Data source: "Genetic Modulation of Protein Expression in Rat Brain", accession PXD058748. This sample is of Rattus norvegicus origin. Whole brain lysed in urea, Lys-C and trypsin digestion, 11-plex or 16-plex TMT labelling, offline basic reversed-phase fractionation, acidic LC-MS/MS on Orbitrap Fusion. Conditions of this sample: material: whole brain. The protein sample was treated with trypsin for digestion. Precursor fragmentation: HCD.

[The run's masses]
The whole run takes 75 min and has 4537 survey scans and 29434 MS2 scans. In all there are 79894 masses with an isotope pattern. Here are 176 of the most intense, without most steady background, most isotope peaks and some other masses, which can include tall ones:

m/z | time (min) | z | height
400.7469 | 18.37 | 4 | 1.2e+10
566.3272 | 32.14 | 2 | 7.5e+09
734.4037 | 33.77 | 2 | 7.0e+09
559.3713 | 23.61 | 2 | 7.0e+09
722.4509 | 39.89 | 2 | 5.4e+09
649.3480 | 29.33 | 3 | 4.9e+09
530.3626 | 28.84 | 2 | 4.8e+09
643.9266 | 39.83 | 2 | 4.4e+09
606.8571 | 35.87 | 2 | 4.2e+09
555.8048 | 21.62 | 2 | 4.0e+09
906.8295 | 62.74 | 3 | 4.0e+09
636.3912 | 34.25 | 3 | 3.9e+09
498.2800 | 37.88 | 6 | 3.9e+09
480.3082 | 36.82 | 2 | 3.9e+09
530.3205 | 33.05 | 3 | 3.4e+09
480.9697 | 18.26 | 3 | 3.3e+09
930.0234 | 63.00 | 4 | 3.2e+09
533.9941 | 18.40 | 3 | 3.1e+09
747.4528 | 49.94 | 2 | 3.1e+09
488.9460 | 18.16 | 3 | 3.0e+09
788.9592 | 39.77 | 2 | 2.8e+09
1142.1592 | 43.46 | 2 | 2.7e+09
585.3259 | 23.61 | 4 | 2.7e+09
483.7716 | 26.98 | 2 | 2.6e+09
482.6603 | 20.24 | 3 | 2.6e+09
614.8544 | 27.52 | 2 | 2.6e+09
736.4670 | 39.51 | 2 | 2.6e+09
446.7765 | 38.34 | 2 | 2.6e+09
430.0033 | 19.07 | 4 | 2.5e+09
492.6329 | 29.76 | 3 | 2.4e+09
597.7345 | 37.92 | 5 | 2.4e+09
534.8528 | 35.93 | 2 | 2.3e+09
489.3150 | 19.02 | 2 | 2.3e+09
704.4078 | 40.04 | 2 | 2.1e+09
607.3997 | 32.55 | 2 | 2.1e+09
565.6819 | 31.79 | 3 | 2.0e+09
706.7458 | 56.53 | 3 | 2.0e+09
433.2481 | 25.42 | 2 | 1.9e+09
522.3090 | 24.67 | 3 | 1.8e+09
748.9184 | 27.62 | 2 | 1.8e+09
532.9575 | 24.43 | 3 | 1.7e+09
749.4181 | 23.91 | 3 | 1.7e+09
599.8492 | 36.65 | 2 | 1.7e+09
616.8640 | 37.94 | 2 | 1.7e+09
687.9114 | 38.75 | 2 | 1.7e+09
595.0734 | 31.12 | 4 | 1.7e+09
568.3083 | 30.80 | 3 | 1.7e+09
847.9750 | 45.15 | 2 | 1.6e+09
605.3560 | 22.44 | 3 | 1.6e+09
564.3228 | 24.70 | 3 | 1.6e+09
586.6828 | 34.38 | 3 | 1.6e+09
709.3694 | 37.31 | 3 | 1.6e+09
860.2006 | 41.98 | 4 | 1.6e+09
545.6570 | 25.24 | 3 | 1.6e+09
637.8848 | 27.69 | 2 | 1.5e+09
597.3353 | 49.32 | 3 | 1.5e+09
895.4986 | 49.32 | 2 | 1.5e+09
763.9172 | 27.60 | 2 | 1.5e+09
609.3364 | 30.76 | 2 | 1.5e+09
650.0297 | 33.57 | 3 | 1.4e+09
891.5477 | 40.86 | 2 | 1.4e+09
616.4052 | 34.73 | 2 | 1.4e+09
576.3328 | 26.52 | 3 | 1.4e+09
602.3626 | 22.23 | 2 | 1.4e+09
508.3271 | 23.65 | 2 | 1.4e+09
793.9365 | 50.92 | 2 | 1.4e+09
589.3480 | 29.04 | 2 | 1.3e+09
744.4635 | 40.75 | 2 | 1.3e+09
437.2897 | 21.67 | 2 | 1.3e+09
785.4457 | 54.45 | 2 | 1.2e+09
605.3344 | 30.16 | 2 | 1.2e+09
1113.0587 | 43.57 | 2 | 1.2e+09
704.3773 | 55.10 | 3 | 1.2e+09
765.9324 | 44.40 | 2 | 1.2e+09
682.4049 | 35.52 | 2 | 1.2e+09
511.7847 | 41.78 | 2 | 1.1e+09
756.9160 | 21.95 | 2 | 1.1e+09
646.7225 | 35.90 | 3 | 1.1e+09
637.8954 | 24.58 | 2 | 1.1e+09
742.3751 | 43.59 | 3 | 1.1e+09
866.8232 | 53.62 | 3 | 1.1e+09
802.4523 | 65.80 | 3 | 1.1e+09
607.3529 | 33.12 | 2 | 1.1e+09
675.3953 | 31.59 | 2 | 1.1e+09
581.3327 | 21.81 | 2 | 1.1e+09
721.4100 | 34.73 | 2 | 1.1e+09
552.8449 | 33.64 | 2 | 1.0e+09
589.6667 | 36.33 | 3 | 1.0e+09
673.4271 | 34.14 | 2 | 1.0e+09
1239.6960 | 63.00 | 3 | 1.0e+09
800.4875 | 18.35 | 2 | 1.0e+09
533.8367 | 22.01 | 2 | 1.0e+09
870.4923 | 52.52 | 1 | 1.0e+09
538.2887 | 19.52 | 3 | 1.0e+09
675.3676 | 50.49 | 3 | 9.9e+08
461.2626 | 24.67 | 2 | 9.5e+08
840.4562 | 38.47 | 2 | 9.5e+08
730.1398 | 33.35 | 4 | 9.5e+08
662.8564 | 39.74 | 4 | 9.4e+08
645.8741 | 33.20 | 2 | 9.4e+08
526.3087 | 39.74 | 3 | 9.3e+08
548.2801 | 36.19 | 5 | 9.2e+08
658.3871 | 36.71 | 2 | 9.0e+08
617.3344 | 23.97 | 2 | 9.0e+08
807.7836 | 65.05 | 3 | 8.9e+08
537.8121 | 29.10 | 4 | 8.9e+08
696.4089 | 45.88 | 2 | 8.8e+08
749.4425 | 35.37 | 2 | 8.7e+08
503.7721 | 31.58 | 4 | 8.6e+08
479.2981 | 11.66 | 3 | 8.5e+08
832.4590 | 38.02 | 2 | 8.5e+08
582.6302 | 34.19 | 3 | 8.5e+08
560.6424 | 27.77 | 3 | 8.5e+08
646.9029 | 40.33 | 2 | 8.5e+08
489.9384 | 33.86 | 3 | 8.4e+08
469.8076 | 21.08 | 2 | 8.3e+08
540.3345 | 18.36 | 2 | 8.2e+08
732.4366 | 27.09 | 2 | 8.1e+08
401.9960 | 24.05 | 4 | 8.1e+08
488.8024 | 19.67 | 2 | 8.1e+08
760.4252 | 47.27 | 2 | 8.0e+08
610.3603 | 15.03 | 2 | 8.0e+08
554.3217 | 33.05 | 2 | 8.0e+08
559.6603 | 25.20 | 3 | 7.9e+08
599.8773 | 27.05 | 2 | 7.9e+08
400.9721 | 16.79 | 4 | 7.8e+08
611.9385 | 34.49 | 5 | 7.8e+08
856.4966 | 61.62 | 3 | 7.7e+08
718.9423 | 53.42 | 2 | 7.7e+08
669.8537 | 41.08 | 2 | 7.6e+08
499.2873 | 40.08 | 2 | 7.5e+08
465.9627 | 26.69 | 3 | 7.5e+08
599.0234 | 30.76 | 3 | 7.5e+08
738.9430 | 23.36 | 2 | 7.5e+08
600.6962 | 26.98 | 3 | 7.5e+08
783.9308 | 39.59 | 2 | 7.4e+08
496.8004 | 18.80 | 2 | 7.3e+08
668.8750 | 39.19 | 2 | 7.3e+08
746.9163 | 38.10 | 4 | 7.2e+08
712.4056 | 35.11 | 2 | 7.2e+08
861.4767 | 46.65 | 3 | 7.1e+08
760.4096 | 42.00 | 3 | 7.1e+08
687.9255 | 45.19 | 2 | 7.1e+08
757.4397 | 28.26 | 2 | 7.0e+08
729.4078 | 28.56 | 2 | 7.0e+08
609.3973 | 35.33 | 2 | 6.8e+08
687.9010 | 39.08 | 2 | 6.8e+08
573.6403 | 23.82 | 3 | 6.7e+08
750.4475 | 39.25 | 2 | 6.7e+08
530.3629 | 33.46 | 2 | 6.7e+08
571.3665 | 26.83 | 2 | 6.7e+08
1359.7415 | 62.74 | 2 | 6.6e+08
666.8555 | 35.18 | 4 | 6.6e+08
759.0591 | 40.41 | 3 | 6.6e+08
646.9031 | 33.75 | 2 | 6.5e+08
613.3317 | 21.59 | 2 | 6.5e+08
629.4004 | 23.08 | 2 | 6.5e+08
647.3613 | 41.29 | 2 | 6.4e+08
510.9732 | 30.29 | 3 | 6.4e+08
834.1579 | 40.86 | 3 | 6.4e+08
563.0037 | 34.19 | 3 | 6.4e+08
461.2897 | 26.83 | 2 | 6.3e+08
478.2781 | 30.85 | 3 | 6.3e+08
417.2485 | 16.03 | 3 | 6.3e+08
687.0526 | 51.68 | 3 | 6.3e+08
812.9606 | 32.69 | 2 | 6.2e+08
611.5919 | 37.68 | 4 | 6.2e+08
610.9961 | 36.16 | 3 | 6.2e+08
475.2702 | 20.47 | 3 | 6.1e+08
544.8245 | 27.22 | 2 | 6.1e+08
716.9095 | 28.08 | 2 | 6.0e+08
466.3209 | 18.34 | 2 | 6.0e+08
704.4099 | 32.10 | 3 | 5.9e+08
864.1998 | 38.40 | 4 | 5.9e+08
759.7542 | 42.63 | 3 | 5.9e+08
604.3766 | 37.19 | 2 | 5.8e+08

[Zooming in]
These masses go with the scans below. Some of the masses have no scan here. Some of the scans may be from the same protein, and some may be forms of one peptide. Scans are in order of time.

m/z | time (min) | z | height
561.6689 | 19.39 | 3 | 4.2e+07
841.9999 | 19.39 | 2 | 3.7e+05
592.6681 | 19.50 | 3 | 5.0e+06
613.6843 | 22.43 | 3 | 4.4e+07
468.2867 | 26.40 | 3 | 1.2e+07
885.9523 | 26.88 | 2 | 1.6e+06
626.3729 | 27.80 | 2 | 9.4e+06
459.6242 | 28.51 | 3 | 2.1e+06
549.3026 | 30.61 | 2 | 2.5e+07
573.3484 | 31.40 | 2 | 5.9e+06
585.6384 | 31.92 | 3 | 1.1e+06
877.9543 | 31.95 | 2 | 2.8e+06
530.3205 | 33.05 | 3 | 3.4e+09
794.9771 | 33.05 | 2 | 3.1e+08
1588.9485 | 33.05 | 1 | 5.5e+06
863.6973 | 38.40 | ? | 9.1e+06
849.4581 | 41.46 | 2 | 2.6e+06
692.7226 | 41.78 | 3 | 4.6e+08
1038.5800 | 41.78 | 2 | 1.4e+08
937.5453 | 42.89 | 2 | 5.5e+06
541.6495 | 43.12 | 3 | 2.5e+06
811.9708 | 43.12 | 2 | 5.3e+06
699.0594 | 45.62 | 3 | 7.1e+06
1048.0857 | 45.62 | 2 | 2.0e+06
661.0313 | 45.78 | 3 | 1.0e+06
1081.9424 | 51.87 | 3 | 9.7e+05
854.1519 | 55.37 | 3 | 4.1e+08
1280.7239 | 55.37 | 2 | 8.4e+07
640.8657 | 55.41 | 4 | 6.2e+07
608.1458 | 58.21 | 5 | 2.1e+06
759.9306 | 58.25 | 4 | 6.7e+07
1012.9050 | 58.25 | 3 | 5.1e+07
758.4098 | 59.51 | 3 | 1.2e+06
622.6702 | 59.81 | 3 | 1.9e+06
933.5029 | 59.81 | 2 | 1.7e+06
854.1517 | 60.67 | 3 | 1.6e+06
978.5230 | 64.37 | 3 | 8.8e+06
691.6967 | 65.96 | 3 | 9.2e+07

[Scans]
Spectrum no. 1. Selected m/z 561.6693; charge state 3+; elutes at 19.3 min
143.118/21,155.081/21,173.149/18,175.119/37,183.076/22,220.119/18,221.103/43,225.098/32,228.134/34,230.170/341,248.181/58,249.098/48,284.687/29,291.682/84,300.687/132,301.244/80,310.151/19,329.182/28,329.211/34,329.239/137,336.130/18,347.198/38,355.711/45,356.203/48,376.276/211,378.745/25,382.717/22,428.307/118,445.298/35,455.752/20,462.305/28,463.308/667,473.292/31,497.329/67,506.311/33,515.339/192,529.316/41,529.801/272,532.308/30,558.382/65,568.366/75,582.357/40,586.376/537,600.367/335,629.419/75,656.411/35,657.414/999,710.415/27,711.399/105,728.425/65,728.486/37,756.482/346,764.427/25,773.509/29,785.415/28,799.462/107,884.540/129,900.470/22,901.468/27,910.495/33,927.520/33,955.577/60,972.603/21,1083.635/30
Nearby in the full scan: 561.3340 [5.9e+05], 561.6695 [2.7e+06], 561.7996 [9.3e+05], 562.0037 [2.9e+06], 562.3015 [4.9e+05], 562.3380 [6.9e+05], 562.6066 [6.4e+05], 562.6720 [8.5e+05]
Peak labels: y1 at 376.276, y2 at 463.308, y3 at 600.367, y3++ at 300.687, y4 at 728.425, y5 at 799.462, y6 at 927.520, b1 at 329.239, b2 at 428.307, b3 at 515.339, b4 at 586.376, b5 at 657.414, b6 at 756.482, b7 at 884.540, b8 at 955.577, b9 at 1083.635, y2-H2O at 445.298, y3-H2O at 582.357, y3-H2O++ at 291.682, y4-H2O at 710.415, y4-NH3 at 711.399, y4-H2O++ at 355.711, y4-NH3++ at 356.203, y6-NH3 at 910.495, y6-NH3++ at 455.752, b3-H2O at 497.329, b4-H2O at 568.366, a1 at 301.244, a4 at 558.382, a5 at 629.419, a6 at 728.486, int. HS at 225.098, int. VQ at 228.134, int. VSAA at 329.182, intact tag at 230.170
Top candidate: (tmt)-VVSAAVQAQHSK(tmt), almost certain, 99%

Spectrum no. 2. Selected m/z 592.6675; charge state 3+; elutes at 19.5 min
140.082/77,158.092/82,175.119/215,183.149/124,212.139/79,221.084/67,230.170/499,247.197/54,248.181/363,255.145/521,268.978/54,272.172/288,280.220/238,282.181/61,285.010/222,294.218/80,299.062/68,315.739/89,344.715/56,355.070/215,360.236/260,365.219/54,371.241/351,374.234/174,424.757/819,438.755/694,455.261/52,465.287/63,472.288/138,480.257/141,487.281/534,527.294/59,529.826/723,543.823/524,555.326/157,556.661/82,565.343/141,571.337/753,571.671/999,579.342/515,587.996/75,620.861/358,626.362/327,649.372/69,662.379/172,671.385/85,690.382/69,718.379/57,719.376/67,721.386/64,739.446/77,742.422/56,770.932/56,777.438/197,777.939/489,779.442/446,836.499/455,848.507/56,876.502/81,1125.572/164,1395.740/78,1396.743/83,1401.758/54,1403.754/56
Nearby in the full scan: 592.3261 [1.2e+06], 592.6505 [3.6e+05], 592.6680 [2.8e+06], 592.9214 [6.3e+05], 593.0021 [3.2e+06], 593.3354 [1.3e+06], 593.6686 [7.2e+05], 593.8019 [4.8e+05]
Peak labels: y1 at 175.119, y2 at 272.172, y3 at 371.241, y4 at 472.288, b1++ at 294.218, b2++ at 374.234, b3 at 876.502, b3++ at 438.755, b4++ at 487.281, b5++ at 543.823, b6++ at 579.342, y1-NH3 at 158.092, y2-NH3 at 255.145, y4-NH3 at 455.261, y5-CH4SO at 555.326, y6-CH4SO at 626.362, y7-CH4SO at 739.446, y8-CH4SO at 836.499, y10-CH4SO at 1125.572, a3 at 848.507, p-CH4SO+++ at 571.337, int. PIA at 282.181, intact tag at 230.170, p-CH4SO+++ 13C at 571.671
Top candidate: (tmt)-K(tmt)C(cam)EPIAM(ox)TVPR, almost certain, 99%

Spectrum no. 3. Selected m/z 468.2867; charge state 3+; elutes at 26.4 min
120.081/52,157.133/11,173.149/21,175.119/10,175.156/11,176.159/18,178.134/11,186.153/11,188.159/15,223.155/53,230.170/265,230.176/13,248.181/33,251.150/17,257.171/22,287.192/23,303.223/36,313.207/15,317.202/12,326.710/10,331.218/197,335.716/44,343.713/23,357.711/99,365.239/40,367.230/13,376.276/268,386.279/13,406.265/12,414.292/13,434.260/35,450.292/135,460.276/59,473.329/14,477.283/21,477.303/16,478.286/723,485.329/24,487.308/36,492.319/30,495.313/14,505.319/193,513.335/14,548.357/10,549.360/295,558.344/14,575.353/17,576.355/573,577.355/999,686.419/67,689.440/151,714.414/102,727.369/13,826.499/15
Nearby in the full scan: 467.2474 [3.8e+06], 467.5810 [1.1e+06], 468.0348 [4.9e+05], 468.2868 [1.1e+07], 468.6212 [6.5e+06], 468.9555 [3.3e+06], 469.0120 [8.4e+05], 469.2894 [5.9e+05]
Peak labels: y1 at 376.276, y2 at 505.319, y3 at 576.355, y4 at 689.440, y5 at 826.499, b1 at 331.218, b2 at 478.286, b3 at 577.355, b4 at 714.414, b4++ at 357.711, y2-H2O at 487.308, y3-H2O at 558.344, b2-H2O at 460.276, a1 at 303.223, a2 at 450.292, a3 at 549.360, a4 at 686.419, int. HI-CO at 223.155, int. HI at 251.150, imm F at 120.081, intact tag at 230.170
Top candidate: (tmt)-TFVHIAEK(tmt), almost certain, 99%

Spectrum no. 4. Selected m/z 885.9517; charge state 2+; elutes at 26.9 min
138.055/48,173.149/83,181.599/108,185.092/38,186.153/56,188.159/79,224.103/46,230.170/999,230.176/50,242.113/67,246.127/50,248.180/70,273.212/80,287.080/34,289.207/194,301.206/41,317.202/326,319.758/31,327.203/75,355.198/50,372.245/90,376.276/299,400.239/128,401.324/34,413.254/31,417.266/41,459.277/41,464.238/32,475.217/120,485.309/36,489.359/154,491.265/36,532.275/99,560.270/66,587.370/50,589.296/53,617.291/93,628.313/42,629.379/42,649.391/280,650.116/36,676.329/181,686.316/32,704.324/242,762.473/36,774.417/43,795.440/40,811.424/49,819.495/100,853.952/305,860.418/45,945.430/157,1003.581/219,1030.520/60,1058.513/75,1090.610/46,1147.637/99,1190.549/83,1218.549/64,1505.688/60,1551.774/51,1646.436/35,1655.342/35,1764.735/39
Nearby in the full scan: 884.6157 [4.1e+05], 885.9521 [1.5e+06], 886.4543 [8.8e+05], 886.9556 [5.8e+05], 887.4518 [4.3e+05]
Peak labels: y1 at 376.276, y2 at 489.359, y3 at 649.391, y4 at 762.473, y5 at 819.495, y7 at 1003.581, y8 at 1090.610, y9 at 1147.637, b1 at 317.202, b2 at 464.238, b2-CH4SO at 400.239, b3-CH4SO at 560.270, b4-CH4SO at 617.291, b5-CH4SO at 704.324, b8-CH4SO at 945.430, b9-CH4SO at 1058.513, b10-CH4SO at 1218.549, a1 at 289.207, p-CH4SO++ at 853.952, int. GSP-H2O at 224.103, int. GSP at 242.113, int. PSGI at 355.198, int. PSGIC(cam)L at 628.313, intact tag at 230.170
Top candidate: (tmt)-SM(ox)C(cam)GSPSGIC(cam)LK(tmt), almost certain, 99%

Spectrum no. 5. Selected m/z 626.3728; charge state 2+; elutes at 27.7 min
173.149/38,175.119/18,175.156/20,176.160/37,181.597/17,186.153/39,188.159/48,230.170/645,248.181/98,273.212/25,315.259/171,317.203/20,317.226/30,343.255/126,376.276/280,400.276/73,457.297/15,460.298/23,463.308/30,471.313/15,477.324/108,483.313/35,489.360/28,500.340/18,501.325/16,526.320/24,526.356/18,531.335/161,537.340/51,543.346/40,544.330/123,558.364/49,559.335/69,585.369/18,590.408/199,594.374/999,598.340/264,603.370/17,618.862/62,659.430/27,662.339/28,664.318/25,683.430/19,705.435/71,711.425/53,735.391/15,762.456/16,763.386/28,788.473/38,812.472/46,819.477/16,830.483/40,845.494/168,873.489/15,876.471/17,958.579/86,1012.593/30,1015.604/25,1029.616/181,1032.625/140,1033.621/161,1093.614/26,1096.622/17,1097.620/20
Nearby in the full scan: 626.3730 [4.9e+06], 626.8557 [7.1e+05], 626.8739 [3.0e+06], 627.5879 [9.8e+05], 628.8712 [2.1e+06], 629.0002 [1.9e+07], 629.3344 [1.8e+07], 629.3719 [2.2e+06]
Peak labels: y1 at 376.276, y2 at 477.324, y3 at 590.408, y4 at 705.435, b1 at 343.255, b2 at 400.276, b4 at 662.339, b6 at 876.471, y2-NH3 at 460.298, y5-CH4SO at 788.473, y6-CH4SO at 845.494, b3-CH4SO at 483.313, b4-CH4SO at 598.340, b5-CH4SO at 711.425, b6-CH4SO at 812.472, a1 at 315.259, p-CH4SO++ at 594.374, intact tag at 230.170
Top candidate: (tmt)-LGM(ox)DLTK(tmt), highly likely, 85%

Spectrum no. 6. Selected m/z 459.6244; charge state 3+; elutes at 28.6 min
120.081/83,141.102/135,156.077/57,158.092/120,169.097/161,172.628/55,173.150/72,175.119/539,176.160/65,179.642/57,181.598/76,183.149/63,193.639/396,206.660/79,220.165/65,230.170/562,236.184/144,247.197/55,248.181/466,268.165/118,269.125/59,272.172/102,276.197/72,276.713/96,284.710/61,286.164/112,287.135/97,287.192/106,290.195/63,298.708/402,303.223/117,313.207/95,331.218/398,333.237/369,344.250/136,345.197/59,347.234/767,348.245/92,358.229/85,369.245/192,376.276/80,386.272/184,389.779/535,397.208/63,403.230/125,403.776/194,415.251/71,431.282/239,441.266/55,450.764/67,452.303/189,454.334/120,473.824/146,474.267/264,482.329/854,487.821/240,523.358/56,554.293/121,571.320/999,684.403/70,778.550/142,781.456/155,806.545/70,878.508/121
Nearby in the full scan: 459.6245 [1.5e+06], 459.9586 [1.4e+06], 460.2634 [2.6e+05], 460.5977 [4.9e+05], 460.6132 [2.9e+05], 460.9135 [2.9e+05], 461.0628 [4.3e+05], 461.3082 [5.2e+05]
Peak labels: y1 at 175.119, y3 at 403.230, y4 at 474.267, y5 at 571.320, y5++ at 286.164, y6 at 684.403, y7 at 781.456, y8 at 878.508, b1 at 386.272, b1++ at 193.639, b3++ at 298.708, b4++ at 347.234, b5 at 806.545, b5++ at 403.776, b6++ at 452.303, b7++ at 487.821, y1-NH3 at 158.092, y2-NH3 at 287.135, y5-NH3 at 554.293, b2-NH3 at 482.329, b3-NH3++ at 290.195, a5 at 778.550, int. PA-CO at 141.102, int. PA at 169.097, int. PAV at 268.165, int. PAVE at 397.208, intact tag at 230.170
Top candidate: (tmt)-RLPPLPAVER, almost certain, 99%

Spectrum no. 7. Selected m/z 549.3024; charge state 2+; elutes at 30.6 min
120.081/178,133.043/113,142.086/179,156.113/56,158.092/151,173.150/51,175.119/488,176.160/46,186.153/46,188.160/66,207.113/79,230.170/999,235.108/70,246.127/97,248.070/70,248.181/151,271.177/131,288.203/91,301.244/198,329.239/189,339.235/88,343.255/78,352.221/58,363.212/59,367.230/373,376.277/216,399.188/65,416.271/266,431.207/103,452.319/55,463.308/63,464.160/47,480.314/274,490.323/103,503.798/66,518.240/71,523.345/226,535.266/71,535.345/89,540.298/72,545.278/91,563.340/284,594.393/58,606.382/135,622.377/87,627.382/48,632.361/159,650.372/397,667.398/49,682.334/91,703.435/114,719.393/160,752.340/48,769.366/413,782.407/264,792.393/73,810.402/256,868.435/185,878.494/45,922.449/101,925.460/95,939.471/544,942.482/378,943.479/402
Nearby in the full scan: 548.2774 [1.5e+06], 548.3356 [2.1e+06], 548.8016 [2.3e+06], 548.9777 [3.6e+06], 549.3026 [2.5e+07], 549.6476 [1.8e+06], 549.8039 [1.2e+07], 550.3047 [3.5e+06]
Peak labels: y1 at 175.119, y2 at 288.203, y4 at 535.266, y5 at 682.334, y6 at 769.366, b1 at 329.239, b2 at 416.271, b3 at 563.340, b4 at 650.372, b5 at 810.402, y1-NH3 at 158.092, y2-NH3 at 271.177, y3-NH3 at 431.207, y4-NH3 at 518.240, y6-NH3 at 752.340, b4-H2O at 632.361, b5-H2O at 792.393, a1 at 301.244, a3 at 535.345, a4 at 622.377, a5 at 782.407, p-H2O++ at 540.298, imm F at 120.081, imm C(cam) at 133.043, intact tag at 230.170
Top candidate: (tmt)-VSFSC(cam)LR, almost certain, 99%

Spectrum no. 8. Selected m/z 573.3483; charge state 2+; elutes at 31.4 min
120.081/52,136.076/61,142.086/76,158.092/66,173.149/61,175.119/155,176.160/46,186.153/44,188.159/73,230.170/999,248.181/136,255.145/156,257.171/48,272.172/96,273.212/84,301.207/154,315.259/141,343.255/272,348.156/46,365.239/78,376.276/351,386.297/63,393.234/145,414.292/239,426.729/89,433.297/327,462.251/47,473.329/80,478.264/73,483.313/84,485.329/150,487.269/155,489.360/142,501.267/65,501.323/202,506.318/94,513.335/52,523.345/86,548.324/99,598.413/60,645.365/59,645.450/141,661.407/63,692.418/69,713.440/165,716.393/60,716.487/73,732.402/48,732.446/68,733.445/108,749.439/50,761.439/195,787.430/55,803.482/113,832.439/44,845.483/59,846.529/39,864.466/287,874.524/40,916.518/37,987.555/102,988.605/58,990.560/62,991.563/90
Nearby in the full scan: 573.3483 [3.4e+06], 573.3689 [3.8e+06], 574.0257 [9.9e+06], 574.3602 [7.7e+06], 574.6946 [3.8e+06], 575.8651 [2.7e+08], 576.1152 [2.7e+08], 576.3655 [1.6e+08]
Peak labels: y1 at 175.119, y2 at 272.172, y4 at 548.324, y5 at 645.365, y6 at 732.402, y7 at 845.483, b1 at 301.207, b2 at 414.292, b3 at 501.323, b5 at 761.439, b6 at 874.524, y1-NH3 at 158.092, y2-NH3 at 255.145, b3-H2O at 483.313, a1 at 273.212, a2 at 386.297, a3 at 473.329, a5 at 733.445, a6 at 846.529, int. SPY at 348.156, imm Y at 136.076, intact tag at 230.170
Top candidate: (tmt)-AISPYLPR, almost certain, 99%

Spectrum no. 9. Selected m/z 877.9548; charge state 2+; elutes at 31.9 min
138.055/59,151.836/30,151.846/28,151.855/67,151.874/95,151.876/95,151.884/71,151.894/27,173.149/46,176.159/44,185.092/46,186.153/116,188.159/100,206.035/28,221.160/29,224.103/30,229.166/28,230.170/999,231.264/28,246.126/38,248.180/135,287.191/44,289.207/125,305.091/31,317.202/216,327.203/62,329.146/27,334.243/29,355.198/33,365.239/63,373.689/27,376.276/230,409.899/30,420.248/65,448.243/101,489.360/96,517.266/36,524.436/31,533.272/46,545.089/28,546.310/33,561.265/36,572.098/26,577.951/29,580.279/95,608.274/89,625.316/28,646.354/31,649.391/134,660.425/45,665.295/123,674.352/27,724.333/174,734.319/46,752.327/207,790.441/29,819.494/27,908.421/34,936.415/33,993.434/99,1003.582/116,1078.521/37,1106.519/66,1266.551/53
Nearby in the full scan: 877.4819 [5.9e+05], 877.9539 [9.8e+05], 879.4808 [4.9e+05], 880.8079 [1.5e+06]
Compared with scan 4, the neutral mass is about 15.99 Da lighter. Shared peaks include that scan's b1, y1, y2, y3, y5 and y7. Shifted by that mass: that scan's b2 to 448.243.
Peak labels: y1 at 376.276, y2 at 489.360, y3 at 649.391, y5 at 819.494, y7 at 1003.582, b1 at 317.202, b2 at 448.243, b3 at 608.274, b4 at 665.295, b5 at 752.327, b7 at 936.415, b8 at 993.434, b9 at 1106.519, b10 at 1266.551, b5-H2O at 734.319, a1 at 289.207, a2 at 420.248, a3 at 580.279, a5 at 724.333, a7 at 908.421, a9 at 1078.521, int. C(cam)GS at 305.091, int. GSPS at 329.146, int. PSGI at 355.198, intact tag at 230.170
Top candidate: (tmt)-SMC(cam)GSPSGIC(cam)LK(tmt), almost certain, 99%

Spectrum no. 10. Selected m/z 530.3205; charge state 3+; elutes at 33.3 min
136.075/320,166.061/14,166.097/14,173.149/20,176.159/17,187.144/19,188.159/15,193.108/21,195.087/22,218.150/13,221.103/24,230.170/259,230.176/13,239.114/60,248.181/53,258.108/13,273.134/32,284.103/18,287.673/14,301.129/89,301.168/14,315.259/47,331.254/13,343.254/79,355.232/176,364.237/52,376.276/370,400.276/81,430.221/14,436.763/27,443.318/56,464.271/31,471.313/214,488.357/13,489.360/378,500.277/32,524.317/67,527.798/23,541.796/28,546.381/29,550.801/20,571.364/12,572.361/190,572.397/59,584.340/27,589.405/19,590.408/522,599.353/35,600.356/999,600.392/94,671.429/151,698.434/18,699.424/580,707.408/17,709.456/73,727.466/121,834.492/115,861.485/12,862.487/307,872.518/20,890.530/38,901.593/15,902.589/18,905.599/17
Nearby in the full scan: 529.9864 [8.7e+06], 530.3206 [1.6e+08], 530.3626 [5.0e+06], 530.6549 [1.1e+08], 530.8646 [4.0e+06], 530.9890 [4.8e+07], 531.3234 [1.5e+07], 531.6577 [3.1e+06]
Peak labels: y1 at 376.276, y2 at 489.360, y3 at 590.408, y4 at 727.466, y4++ at 364.237, y5 at 890.530, b1 at 343.254, b2 at 400.276, b3 at 471.313, b4 at 600.356, b5 at 699.424, b6 at 862.487, b7++ at 500.277, b8++ at 550.801, y3-H2O at 572.397, y4-H2O at 709.456, y4-H2O++ at 355.232, y5-H2O at 872.518, y5-H2O++ at 436.763, b8-H2O++ at 541.796, a1 at 315.259, a3 at 443.318, a4 at 572.361, a5 at 671.429, a6 at 834.492, p-H2O+++ at 524.317, int. HT-H2O at 221.103, int. HT at 239.114, int. GAE at 258.108, int. YH-CO at 273.134, int. YH at 301.129, imm Y at 136.075, intact tag at 230.170
Top candidate: (tmt)-LGAEVYHTLK(tmt), almost certain, 99%

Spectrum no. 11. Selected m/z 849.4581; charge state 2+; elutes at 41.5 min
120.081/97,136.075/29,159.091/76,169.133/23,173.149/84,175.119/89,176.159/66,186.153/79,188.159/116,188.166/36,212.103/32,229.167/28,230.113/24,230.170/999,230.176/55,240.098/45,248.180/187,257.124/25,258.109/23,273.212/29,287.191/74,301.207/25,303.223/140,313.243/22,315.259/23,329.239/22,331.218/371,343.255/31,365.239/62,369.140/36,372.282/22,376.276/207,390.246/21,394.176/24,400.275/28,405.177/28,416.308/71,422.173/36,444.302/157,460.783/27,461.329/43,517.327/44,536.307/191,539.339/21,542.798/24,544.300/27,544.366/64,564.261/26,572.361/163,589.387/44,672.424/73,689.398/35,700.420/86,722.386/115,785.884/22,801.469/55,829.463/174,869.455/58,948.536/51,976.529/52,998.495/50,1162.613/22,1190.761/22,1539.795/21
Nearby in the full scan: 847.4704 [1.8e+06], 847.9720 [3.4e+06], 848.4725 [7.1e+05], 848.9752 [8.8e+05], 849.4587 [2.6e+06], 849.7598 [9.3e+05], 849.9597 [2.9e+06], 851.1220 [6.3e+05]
Peak labels: y1 at 376.276, y2 at 536.307, y3 at 722.386, y4 at 869.455, y5 at 998.495, b1 at 331.218, b2 at 444.302, b3 at 572.361, b4 at 700.420, b5 at 829.463, b6 at 976.529, b7 at 1162.613, a1 at 303.223, a2 at 416.308, a3 at 544.366, a4 at 672.424, a5 at 801.469, a6 at 948.536, int. QE-CO at 230.113, int. QE-H2O at 240.098, int. QQ at 257.124, int. QE at 258.109, int. QEF at 405.177, imm F at 120.081, imm W at 159.091, intact tag at 230.170
Top candidate: (tmt)-TLQQEFWC(cam)K(tmt), almost certain, 99%

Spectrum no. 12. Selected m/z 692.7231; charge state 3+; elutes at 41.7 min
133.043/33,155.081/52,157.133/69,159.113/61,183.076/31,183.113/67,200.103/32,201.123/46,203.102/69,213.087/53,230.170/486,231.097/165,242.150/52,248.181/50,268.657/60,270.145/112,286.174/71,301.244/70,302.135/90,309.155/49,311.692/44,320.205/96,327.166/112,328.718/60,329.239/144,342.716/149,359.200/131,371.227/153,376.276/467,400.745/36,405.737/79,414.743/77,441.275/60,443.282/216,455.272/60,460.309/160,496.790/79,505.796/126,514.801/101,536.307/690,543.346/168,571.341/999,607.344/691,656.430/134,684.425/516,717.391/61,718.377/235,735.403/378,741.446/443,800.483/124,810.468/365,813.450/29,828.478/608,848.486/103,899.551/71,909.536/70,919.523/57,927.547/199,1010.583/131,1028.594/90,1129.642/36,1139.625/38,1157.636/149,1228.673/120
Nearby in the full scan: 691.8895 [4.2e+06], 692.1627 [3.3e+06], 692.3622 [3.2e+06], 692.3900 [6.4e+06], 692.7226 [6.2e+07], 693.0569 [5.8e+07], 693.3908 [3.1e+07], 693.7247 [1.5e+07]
Peak labels: y1 at 376.276, y2 at 536.307, y2++ at 268.657, y3 at 607.344, y4 at 735.403, y5 at 848.486, y6 at 919.523, b1 at 329.239, b2 at 443.282, b3 at 571.341, b4 at 684.425, b5 at 741.446, b6 at 828.478, b7 at 927.547, b8 at 1028.594, b9 at 1157.636, b10 at 1228.673, y4-H2O at 717.391, y4-NH3 at 718.377, b6-H2O at 810.468, b7-H2O at 909.536, b8-H2O at 1010.583, b9-H2O at 1139.625, a1 at 301.244, a3 at 543.346, a4 at 656.430, a6 at 800.483, a7 at 899.551, a9 at 1129.642, int. VT-H2O at 183.113, int. QA at 200.103, int. VT at 201.123, int. TE-CO at 203.102, int. TE-H2O at 213.087, int. TE at 231.097, int. QI at 242.150, int. TEA at 302.135, imm C(cam) at 133.043, intact tag at 230.170
Top candidate: (tmt)-VNQIGSVTEAIQAC(cam)K(tmt), almost certain, 99%

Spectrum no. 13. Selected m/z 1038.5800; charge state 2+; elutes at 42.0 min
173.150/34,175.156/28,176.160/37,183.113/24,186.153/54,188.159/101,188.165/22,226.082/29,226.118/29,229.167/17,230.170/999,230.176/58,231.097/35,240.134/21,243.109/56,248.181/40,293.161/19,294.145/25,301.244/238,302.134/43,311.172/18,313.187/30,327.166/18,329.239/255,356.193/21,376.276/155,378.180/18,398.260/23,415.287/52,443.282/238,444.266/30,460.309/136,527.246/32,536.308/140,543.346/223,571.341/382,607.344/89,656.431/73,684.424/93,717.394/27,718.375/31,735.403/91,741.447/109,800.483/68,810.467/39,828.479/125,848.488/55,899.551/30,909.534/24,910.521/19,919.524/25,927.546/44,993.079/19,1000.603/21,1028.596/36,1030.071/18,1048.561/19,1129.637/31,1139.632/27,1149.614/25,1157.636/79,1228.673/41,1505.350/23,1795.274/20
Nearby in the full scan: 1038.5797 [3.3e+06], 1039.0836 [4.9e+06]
The same neutral mass as scan 12, in a different charge state and at about the same time. Shared peaks include scan 12's b9, b10, y1, y2, y3, y4, y5 and y6.
Peak labels: y1 at 376.276, y2 at 536.308, y3 at 607.344, y4 at 735.403, y5 at 848.488, y6 at 919.524, y7 at 1048.561, y8 at 1149.614, b1 at 329.239, b2 at 443.282, b3 at 571.341, b4 at 684.424, b5 at 741.447, b6 at 828.479, b7 at 927.546, b8 at 1028.596, b9 at 1157.636, b10 at 1228.673, y4-H2O at 717.394, y4-NH3 at 718.375, b6-H2O at 810.467, b7-H2O at 909.534, b7-NH3 at 910.521, b9-H2O at 1139.632, a1 at 301.244, a2 at 415.287, a3 at 543.346, a4 at 656.431, a6 at 800.483, a7 at 899.551, a8 at 1000.603, a9 at 1129.637, p-NH3++ at 1030.071, int. TE at 231.097, int. NQ at 243.109, int. TEA at 302.134, int. AIQ at 313.187, int. NQI at 356.193, intact tag at 230.170
Top candidate: (tmt)-VNQIGSVTEAIQAC(cam)K(tmt), almost certain, 99%

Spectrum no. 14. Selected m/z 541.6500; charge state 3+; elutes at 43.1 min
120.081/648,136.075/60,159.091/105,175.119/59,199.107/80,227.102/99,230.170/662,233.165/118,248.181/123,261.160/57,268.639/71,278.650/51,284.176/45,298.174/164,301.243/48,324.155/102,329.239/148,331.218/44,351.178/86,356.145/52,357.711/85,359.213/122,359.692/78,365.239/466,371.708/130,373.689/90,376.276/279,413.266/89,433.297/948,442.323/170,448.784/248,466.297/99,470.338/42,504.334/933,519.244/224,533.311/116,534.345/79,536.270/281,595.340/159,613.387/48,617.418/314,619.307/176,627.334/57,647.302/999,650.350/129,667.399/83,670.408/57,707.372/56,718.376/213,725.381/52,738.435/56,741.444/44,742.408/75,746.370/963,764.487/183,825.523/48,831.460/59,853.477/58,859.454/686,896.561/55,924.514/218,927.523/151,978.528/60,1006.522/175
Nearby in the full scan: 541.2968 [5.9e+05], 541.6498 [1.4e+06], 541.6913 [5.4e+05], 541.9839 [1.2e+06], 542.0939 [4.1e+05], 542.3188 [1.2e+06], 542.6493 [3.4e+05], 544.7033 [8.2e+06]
Peak labels: y1 at 376.276, y2 at 433.297, y3 at 504.334, y4 at 617.418, y5 at 764.487, b1 at 359.213, b2 at 519.244, b3 at 647.302, b4 at 746.370, b5 at 859.454, b6 at 1006.522, a1 at 331.218, a3 at 619.307, a4 at 718.376, a5 at 831.460, a6 at 978.528, int. LF-CO at 233.165, int. LF at 261.160, imm F at 120.081, intact tag at 230.170
Top candidate: (tmt)-EC(cam)QVLFLAGK(tmt), almost certain, 99%

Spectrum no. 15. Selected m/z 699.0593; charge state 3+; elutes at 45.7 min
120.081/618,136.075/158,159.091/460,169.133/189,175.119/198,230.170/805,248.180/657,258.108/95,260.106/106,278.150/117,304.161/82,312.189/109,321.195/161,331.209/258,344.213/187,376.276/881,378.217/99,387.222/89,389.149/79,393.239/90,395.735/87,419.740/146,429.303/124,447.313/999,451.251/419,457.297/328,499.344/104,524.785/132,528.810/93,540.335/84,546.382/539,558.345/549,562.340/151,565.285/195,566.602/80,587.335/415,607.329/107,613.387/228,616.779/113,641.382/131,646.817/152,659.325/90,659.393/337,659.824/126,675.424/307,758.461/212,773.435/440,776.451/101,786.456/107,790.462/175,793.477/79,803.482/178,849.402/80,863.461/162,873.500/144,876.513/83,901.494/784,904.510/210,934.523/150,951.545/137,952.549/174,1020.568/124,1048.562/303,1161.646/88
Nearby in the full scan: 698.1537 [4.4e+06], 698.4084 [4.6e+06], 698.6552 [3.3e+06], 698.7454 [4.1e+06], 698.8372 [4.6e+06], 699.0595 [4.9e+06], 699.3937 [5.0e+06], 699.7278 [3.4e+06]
Peak labels: y1 at 376.276, y2 at 447.313, y3 at 546.382, y4 at 675.424, y5 at 803.482, y6 at 934.523, b1 at 344.213, b2 at 457.297, b3 at 558.345, b4 at 659.393, b5 at 773.435, b6 at 901.494, b7 at 1048.562, b8 at 1161.646, y5-NH3 at 786.456, y5-H2O++ at 393.239, b3-H2O at 540.335, b4-H2O at 641.382, a2 at 429.303, a6 at 873.500, a7 at 1020.568, int. QE at 258.108, int. MQ at 260.106, int. MQE at 389.149, imm F at 120.081, intact tag at 230.170
Top candidate: (tmt)-NLTTNQFLMQEVAK(tmt), almost certain, 99%

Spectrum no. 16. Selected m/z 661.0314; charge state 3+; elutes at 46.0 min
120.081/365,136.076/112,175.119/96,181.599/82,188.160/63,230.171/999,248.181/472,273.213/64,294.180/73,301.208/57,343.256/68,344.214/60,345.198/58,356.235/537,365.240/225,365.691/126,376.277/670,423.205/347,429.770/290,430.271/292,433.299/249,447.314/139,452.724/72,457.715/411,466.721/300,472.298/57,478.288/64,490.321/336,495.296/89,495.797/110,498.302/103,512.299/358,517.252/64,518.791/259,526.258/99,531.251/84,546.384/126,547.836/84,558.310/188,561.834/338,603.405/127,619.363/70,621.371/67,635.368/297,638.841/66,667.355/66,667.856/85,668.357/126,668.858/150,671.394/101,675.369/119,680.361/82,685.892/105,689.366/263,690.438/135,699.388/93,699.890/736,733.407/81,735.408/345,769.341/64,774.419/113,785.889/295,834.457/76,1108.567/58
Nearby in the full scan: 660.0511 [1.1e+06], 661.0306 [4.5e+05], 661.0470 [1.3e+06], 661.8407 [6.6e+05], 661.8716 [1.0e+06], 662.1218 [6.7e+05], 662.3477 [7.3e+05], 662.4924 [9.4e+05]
Peak labels: y1 at 376.277, y2 at 433.299, y3 at 490.321, y4 at 603.405, y5 at 690.438, b2 at 478.288, b4++ at 365.691, b5++ at 423.205, b6++ at 466.721, y11-NH3++ at 675.369, b6-H2O++ at 457.715, b7-H2O++ at 531.251, imm F at 120.081, intact tag at 230.171
Top candidate: (tmt)-FTHDDSFLVSLGGK(tmt), almost certain, 99%

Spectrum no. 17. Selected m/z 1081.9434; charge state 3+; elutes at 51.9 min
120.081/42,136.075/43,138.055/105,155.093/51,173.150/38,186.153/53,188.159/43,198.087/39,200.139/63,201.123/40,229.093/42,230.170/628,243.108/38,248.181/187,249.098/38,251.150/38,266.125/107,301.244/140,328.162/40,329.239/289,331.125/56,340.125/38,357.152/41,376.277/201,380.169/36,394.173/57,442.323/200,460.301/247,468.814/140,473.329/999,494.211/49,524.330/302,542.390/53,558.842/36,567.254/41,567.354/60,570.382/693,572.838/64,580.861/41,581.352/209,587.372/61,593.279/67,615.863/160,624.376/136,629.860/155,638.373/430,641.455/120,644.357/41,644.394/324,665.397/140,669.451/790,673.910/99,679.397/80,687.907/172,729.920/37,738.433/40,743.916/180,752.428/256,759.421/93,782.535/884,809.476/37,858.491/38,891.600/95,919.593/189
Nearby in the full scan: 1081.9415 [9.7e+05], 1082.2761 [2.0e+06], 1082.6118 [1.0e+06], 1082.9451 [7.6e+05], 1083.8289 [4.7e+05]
Peak labels: y1 at 376.277, y2 at 473.329, y3 at 587.372, y4 at 644.394, y5 at 759.421, y6 at 858.491, b1 at 329.239, b2 at 442.323, b3 at 570.382, b4 at 669.451, b5 at 782.535, b6 at 919.593, b6++ at 460.301, b7++ at 524.330, b8++ at 581.352, b9++ at 638.373, b10++ at 687.907, b11++ at 752.428, b8-NH3++ at 572.838, b9-NH3++ at 629.860, b10-NH3++ at 679.397, b11-NH3++ at 743.916, a1 at 301.244, a3 at 542.390, a4 at 641.455, a6 at 891.600, int. NN at 229.093, int. QN at 243.108, int. LH at 251.150, int. HQ at 266.125, int. NNV at 328.162, int. GGTD at 331.125, int. QNN at 357.152, int. HQN at 380.169, int. HQNN at 494.211, intact tag at 230.170
Top candidate: (tmt)-VLQVLHQNNVELVNIGGTDIVDGNPK(tmt), almost certain, 99%

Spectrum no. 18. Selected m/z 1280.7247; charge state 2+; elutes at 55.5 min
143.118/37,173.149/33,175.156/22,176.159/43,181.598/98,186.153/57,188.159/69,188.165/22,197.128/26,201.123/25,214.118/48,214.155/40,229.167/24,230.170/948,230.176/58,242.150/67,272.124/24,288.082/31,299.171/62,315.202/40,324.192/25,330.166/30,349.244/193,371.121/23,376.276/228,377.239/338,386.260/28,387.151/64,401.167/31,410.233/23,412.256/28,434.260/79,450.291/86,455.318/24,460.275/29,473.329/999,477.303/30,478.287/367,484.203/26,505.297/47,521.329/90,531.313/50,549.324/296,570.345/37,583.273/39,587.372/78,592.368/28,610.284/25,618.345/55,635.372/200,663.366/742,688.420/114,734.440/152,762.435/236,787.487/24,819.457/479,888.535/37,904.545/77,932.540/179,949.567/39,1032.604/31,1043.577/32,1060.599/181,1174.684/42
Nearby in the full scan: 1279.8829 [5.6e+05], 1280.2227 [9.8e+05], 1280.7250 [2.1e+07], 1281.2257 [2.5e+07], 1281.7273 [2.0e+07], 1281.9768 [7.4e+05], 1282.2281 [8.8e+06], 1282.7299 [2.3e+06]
Peak labels: y1 at 376.276, y2 at 473.329, y3 at 587.372, y4 at 688.420, y5 at 787.487, y6 at 888.535, b1 at 377.239, b2 at 478.287, b3 at 549.324, b4 at 663.366, b5 at 762.435, b6 at 819.457, b7 at 932.540, b8 at 1060.599, y2-H2O at 455.318, y3-NH3 at 570.345, b2-H2O at 460.275, b3-H2O at 531.313, b8-NH3 at 1043.577, a1 at 349.244, a2 at 450.291, a3 at 521.329, a4 at 635.372, a5 at 734.440, a7 at 904.545, a8 at 1032.604, int. TV at 201.123, int. NV at 214.118, int. IQ-CO at 214.155, int. IQ at 242.150, int. VGD at 272.124, int. GDD at 288.082, int. GIQ at 299.171, int. DLT at 330.166, int. VGDD at 387.151, int. GDDL at 401.167, int. GIQI at 412.256, intact tag at 230.170
Top candidate: (tmt)-FTANVGIQIVGDDLTVTNPK(tmt), almost certain, 99%

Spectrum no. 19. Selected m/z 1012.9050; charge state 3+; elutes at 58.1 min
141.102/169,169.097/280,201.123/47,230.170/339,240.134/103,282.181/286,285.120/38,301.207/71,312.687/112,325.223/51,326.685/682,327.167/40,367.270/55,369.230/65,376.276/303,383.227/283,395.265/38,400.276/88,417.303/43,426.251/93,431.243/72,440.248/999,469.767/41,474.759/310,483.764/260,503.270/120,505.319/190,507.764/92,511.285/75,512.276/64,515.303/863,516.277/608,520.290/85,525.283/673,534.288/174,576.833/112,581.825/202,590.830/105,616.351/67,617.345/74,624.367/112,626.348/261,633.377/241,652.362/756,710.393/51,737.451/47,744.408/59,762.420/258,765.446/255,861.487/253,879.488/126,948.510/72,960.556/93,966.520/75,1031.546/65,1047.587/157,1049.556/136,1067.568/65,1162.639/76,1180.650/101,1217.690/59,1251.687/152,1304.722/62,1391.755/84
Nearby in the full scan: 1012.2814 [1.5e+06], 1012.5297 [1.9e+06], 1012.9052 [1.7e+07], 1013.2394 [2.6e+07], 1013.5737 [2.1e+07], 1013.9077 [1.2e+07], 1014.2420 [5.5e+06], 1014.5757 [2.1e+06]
Peak labels: y1 at 376.276, y2 at 505.319, y3 at 633.377, y4 at 762.420, y5 at 861.487, y5++ at 431.243, y6 at 960.556, y7 at 1047.587, y9 at 1217.690, y10 at 1304.722, y11 at 1391.755, b1 at 301.207, b2 at 400.276, b3 at 515.303, b4 at 652.362, b4++ at 326.685, b5 at 765.446, b5++ at 383.227, b6 at 879.488, b6++ at 440.248, b7 at 966.520, b7++ at 483.764, b8 at 1067.568, b8++ at 534.288, b9 at 1180.650, b9++ at 590.830, b10 at 1251.687, b10++ at 626.348, b12++ at 710.393, y3-NH3 at 616.351, y4-H2O at 744.408, b7-H2O at 948.510, b7-H2O++ at 474.759, b8-H2O at 1049.556, b8-H2O++ at 525.283, b9-H2O at 1162.639, b9-H2O++ at 581.825, b10-H2O++ at 617.345, a4 at 624.367, a5 at 737.451, int. AP-CO at 141.102, int. AP at 169.097, int. IS at 201.123, int. APA at 240.134, int. IAP at 282.181, int. PALI at 395.265, intact tag at 230.170
Top candidate: (tmt)-AVDHINSTIAPALISSGLSVVEQEK(tmt), almost certain, 99%

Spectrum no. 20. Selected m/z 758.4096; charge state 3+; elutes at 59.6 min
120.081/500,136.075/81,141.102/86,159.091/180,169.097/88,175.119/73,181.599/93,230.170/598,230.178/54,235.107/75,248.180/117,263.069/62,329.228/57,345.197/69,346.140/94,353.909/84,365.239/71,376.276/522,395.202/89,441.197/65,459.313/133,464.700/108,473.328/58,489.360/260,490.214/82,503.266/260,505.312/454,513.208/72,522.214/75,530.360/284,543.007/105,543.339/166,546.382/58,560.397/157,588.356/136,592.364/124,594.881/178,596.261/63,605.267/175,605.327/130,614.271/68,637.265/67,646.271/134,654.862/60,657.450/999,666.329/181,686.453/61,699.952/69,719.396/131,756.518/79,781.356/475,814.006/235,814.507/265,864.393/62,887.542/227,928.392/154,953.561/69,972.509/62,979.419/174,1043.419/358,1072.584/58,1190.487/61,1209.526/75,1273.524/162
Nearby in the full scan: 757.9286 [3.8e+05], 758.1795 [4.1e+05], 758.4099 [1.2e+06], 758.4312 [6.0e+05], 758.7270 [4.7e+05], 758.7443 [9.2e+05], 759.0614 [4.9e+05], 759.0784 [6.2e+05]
Peak labels: y1 at 376.276, y2 at 489.360, y3 at 560.397, y4 at 657.450, y4++ at 329.228, y5 at 756.518, b3 at 503.266, b4 at 666.329, b5 at 781.356, b6 at 928.392, b7 at 1043.419, b8 at 1190.487, b6-CH4SO at 864.393, b7-CH4SO at 979.419, b9-H2O at 1273.524, int. PA-CO at 141.102, int. PA at 169.097, int. DM(ox) at 263.069, imm F at 120.081, imm Y at 136.075, intact tag at 230.170
Top candidate: (tmt)-GTDYDM(ox)DFTLLVPALK(tmt), almost certain, 99%

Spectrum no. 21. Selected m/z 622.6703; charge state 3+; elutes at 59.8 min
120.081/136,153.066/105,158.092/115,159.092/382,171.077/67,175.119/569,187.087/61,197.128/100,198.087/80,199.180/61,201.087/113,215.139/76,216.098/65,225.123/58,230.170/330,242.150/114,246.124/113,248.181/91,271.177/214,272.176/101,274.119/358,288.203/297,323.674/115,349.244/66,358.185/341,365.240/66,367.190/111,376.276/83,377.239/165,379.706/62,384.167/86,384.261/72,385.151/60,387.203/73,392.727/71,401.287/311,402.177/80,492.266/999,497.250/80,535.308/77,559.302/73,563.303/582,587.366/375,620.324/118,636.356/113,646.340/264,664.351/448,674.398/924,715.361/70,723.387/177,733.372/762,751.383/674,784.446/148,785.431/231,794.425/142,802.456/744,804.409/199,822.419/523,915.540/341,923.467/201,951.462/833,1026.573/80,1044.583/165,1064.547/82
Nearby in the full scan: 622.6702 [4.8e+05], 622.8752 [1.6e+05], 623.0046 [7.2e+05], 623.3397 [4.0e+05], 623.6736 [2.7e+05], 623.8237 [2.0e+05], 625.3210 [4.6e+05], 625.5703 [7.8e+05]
Peak labels: y1 at 175.119, y2 at 288.203, y3 at 401.287, y4 at 587.366, y5 at 674.398, y6 at 802.456, y7 at 915.540, y8 at 1044.583, b1 at 377.239, b2 at 492.266, b3 at 563.303, b4 at 664.351, b5 at 751.383, b6 at 822.419, b7 at 951.462, b8 at 1064.547, y1-NH3 at 158.092, y2-NH3 at 271.177, y3-NH3 at 384.261, y6-H2O at 784.446, y6-NH3 at 785.431, y6-H2O++ at 392.727, y8-H2O at 1026.573, b4-H2O at 646.340, b5-H2O at 733.372, b6-H2O at 804.409, a1 at 349.244, a3 at 535.308, a4 at 636.356, a5 at 723.387, a6 at 794.425, a7 at 923.467, int. QS-H2O at 198.087, int. AE at 201.087, int. QS at 216.098, int. LQ at 242.150, int. SW-CO at 246.124, int. SW at 274.119, int. QSW-H2O at 384.167, int. SWI at 387.203, int. QSW at 402.177, imm F at 120.081, imm W at 159.092, intact tag at 230.170
Top candidate: (tmt)-FDATSAELQSWILR, almost certain, 99%

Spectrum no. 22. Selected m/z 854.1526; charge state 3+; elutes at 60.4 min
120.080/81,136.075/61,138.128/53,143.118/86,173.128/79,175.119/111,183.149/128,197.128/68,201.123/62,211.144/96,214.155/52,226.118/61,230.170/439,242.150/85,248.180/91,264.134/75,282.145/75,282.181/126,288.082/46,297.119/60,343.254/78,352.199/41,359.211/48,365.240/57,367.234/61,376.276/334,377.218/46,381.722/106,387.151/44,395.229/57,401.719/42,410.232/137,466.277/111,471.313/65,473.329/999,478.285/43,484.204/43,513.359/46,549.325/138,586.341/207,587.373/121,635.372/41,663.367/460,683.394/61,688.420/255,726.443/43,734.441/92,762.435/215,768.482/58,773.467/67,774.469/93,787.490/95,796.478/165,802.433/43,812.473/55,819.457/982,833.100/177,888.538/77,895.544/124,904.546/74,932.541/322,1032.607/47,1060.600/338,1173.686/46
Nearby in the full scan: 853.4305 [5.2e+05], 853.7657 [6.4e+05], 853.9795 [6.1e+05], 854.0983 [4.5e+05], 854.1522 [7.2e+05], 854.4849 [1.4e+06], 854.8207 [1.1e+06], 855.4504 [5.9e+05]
Same neutral mass as scan 18, in a different charge state, but 5 min later. Recurring here: that scan's b7, b8, y1, y2, y3, y4, y5 and y6.
Peak labels: y1 at 376.276, y2 at 473.329, y3 at 587.373, y4 at 688.420, y5 at 787.490, y6 at 888.538, b2 at 478.285, b3 at 549.325, b4 at 663.367, b5 at 762.435, b6 at 819.457, b7 at 932.541, b8 at 1060.600, b9 at 1173.686, b6-NH3 at 802.433, a4 at 635.372, a5 at 734.441, a7 at 904.546, a8 at 1032.607, int. TV-CO at 173.128, int. TV at 201.123, int. IQ-CO at 214.155, int. IQ at 242.150, int. GDD at 288.082, int. VGDD at 387.151, imm F at 120.080, intact tag at 230.170
Top candidate: (tmt)-FTANVGIQIVGDDLTVTNPK(tmt), almost certain, 99%

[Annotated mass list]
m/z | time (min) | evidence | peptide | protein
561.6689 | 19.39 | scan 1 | (tmt)-VVSAAVQAQHSK(tmt) | Rab3gap2
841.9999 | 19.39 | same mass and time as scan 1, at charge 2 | (tmt)-VVSAAVQAQHSK(tmt) | Rab3gap2
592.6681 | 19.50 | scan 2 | (tmt)-K(tmt)C(cam)EPIAM(ox)TVPR | Coro1a
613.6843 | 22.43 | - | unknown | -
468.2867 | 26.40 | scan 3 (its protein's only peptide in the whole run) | (tmt)-TFVHIAEK(tmt) | Ttbk1 (rests on one peptide)
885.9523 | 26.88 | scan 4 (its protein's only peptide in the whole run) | (tmt)-SM(ox)C(cam)GSPSGIC(cam)LK(tmt) | Itga6 (rests on one peptide)
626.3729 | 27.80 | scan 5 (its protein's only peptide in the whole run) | (tmt)-LGM(ox)DLTK(tmt) | Osbpl10 (rests on one peptide)
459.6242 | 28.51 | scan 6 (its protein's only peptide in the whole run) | (tmt)-RLPPLPAVER | Stau1 (rests on one peptide)
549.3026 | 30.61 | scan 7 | (tmt)-VSFSC(cam)LR | Rab3gap2
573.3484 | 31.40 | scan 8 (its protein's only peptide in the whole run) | (tmt)-AISPYLPR | Vps41 (rests on one peptide)
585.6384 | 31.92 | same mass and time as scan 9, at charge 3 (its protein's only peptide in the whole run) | (tmt)-SMC(cam)GSPSGIC(cam)LK(tmt) | Itga6 (rests on one peptide)
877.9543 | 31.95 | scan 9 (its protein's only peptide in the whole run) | (tmt)-SMC(cam)GSPSGIC(cam)LK(tmt) | Itga6 (rests on one peptide)
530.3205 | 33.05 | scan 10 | (tmt)-LGAEVYHTLK(tmt) | Eno2
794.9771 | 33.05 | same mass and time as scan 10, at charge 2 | (tmt)-LGAEVYHTLK(tmt) | Eno2
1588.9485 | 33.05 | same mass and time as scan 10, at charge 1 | (tmt)-LGAEVYHTLK(tmt) | Eno2
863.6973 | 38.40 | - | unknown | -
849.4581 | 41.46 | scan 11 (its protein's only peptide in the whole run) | (tmt)-TLQQEFWC(cam)K(tmt) | Nup160 (rests on one peptide)
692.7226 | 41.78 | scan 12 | (tmt)-VNQIGSVTEAIQAC(cam)K(tmt) | Eno2
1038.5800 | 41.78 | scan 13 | (tmt)-VNQIGSVTEAIQAC(cam)K(tmt) | Eno2
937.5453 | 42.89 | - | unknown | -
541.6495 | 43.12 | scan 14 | (tmt)-EC(cam)QVLFLAGK(tmt) | Ubr2
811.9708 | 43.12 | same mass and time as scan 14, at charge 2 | (tmt)-EC(cam)QVLFLAGK(tmt) | Ubr2
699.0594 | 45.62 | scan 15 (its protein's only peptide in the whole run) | (tmt)-NLTTNQFLMQEVAK(tmt) | Fam120c (rests on one peptide)
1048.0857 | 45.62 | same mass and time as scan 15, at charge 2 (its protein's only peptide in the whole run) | (tmt)-NLTTNQFLMQEVAK(tmt) | Fam120c (rests on one peptide)
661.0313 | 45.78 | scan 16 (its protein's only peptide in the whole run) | (tmt)-FTHDDSFLVSLGGK(tmt) | Eml3 (rests on one peptide)
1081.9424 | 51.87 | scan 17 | (tmt)-VLQVLHQNNVELVNIGGTDIVDGNPK(tmt) | Utrn
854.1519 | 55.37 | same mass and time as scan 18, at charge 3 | (tmt)-FTANVGIQIVGDDLTVTNPK(tmt) | Eno2
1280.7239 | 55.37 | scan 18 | (tmt)-FTANVGIQIVGDDLTVTNPK(tmt) | Eno2
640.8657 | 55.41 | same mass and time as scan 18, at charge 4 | (tmt)-FTANVGIQIVGDDLTVTNPK(tmt) | Eno2
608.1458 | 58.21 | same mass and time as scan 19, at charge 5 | (tmt)-AVDHINSTIAPALISSGLSVVEQEK(tmt) | Eno2
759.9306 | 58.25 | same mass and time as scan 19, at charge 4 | (tmt)-AVDHINSTIAPALISSGLSVVEQEK(tmt) | Eno2
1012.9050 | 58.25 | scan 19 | (tmt)-AVDHINSTIAPALISSGLSVVEQEK(tmt) | Eno2
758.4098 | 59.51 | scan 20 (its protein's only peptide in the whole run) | (tmt)-GTDYDM(ox)DFTLLVPALK(tmt) | Mb21d2 (rests on one peptide)
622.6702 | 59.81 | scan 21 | (tmt)-FDATSAELQSWILR | Utrn
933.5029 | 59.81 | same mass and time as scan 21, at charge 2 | (tmt)-FDATSAELQSWILR | Utrn
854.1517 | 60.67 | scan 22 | (tmt)-FTANVGIQIVGDDLTVTNPK(tmt) | Eno2
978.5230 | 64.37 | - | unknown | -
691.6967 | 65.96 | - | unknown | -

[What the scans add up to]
- Scans 1 and 7: 2 peptides of Rab3 GTPase-activating protein non-catalytic subunit (Rab3gap2, Q5U1Z0). These scans cover residues 602-608 and 1218-1229 of its 1386 residues.
- Scans 10, 12, 13, 18, 19 and 22: 4 peptides of Gamma-enolase (Eno2, P07323). These scans cover residues 65-89, 184-193, 307-326 and 344-358 of its 434 residues.
- Scans 17 and 21: 2 peptides of Utrophin (Utrn, G3V7L1). These scans cover residues 96-121 and 692-705 of its 3419 residues.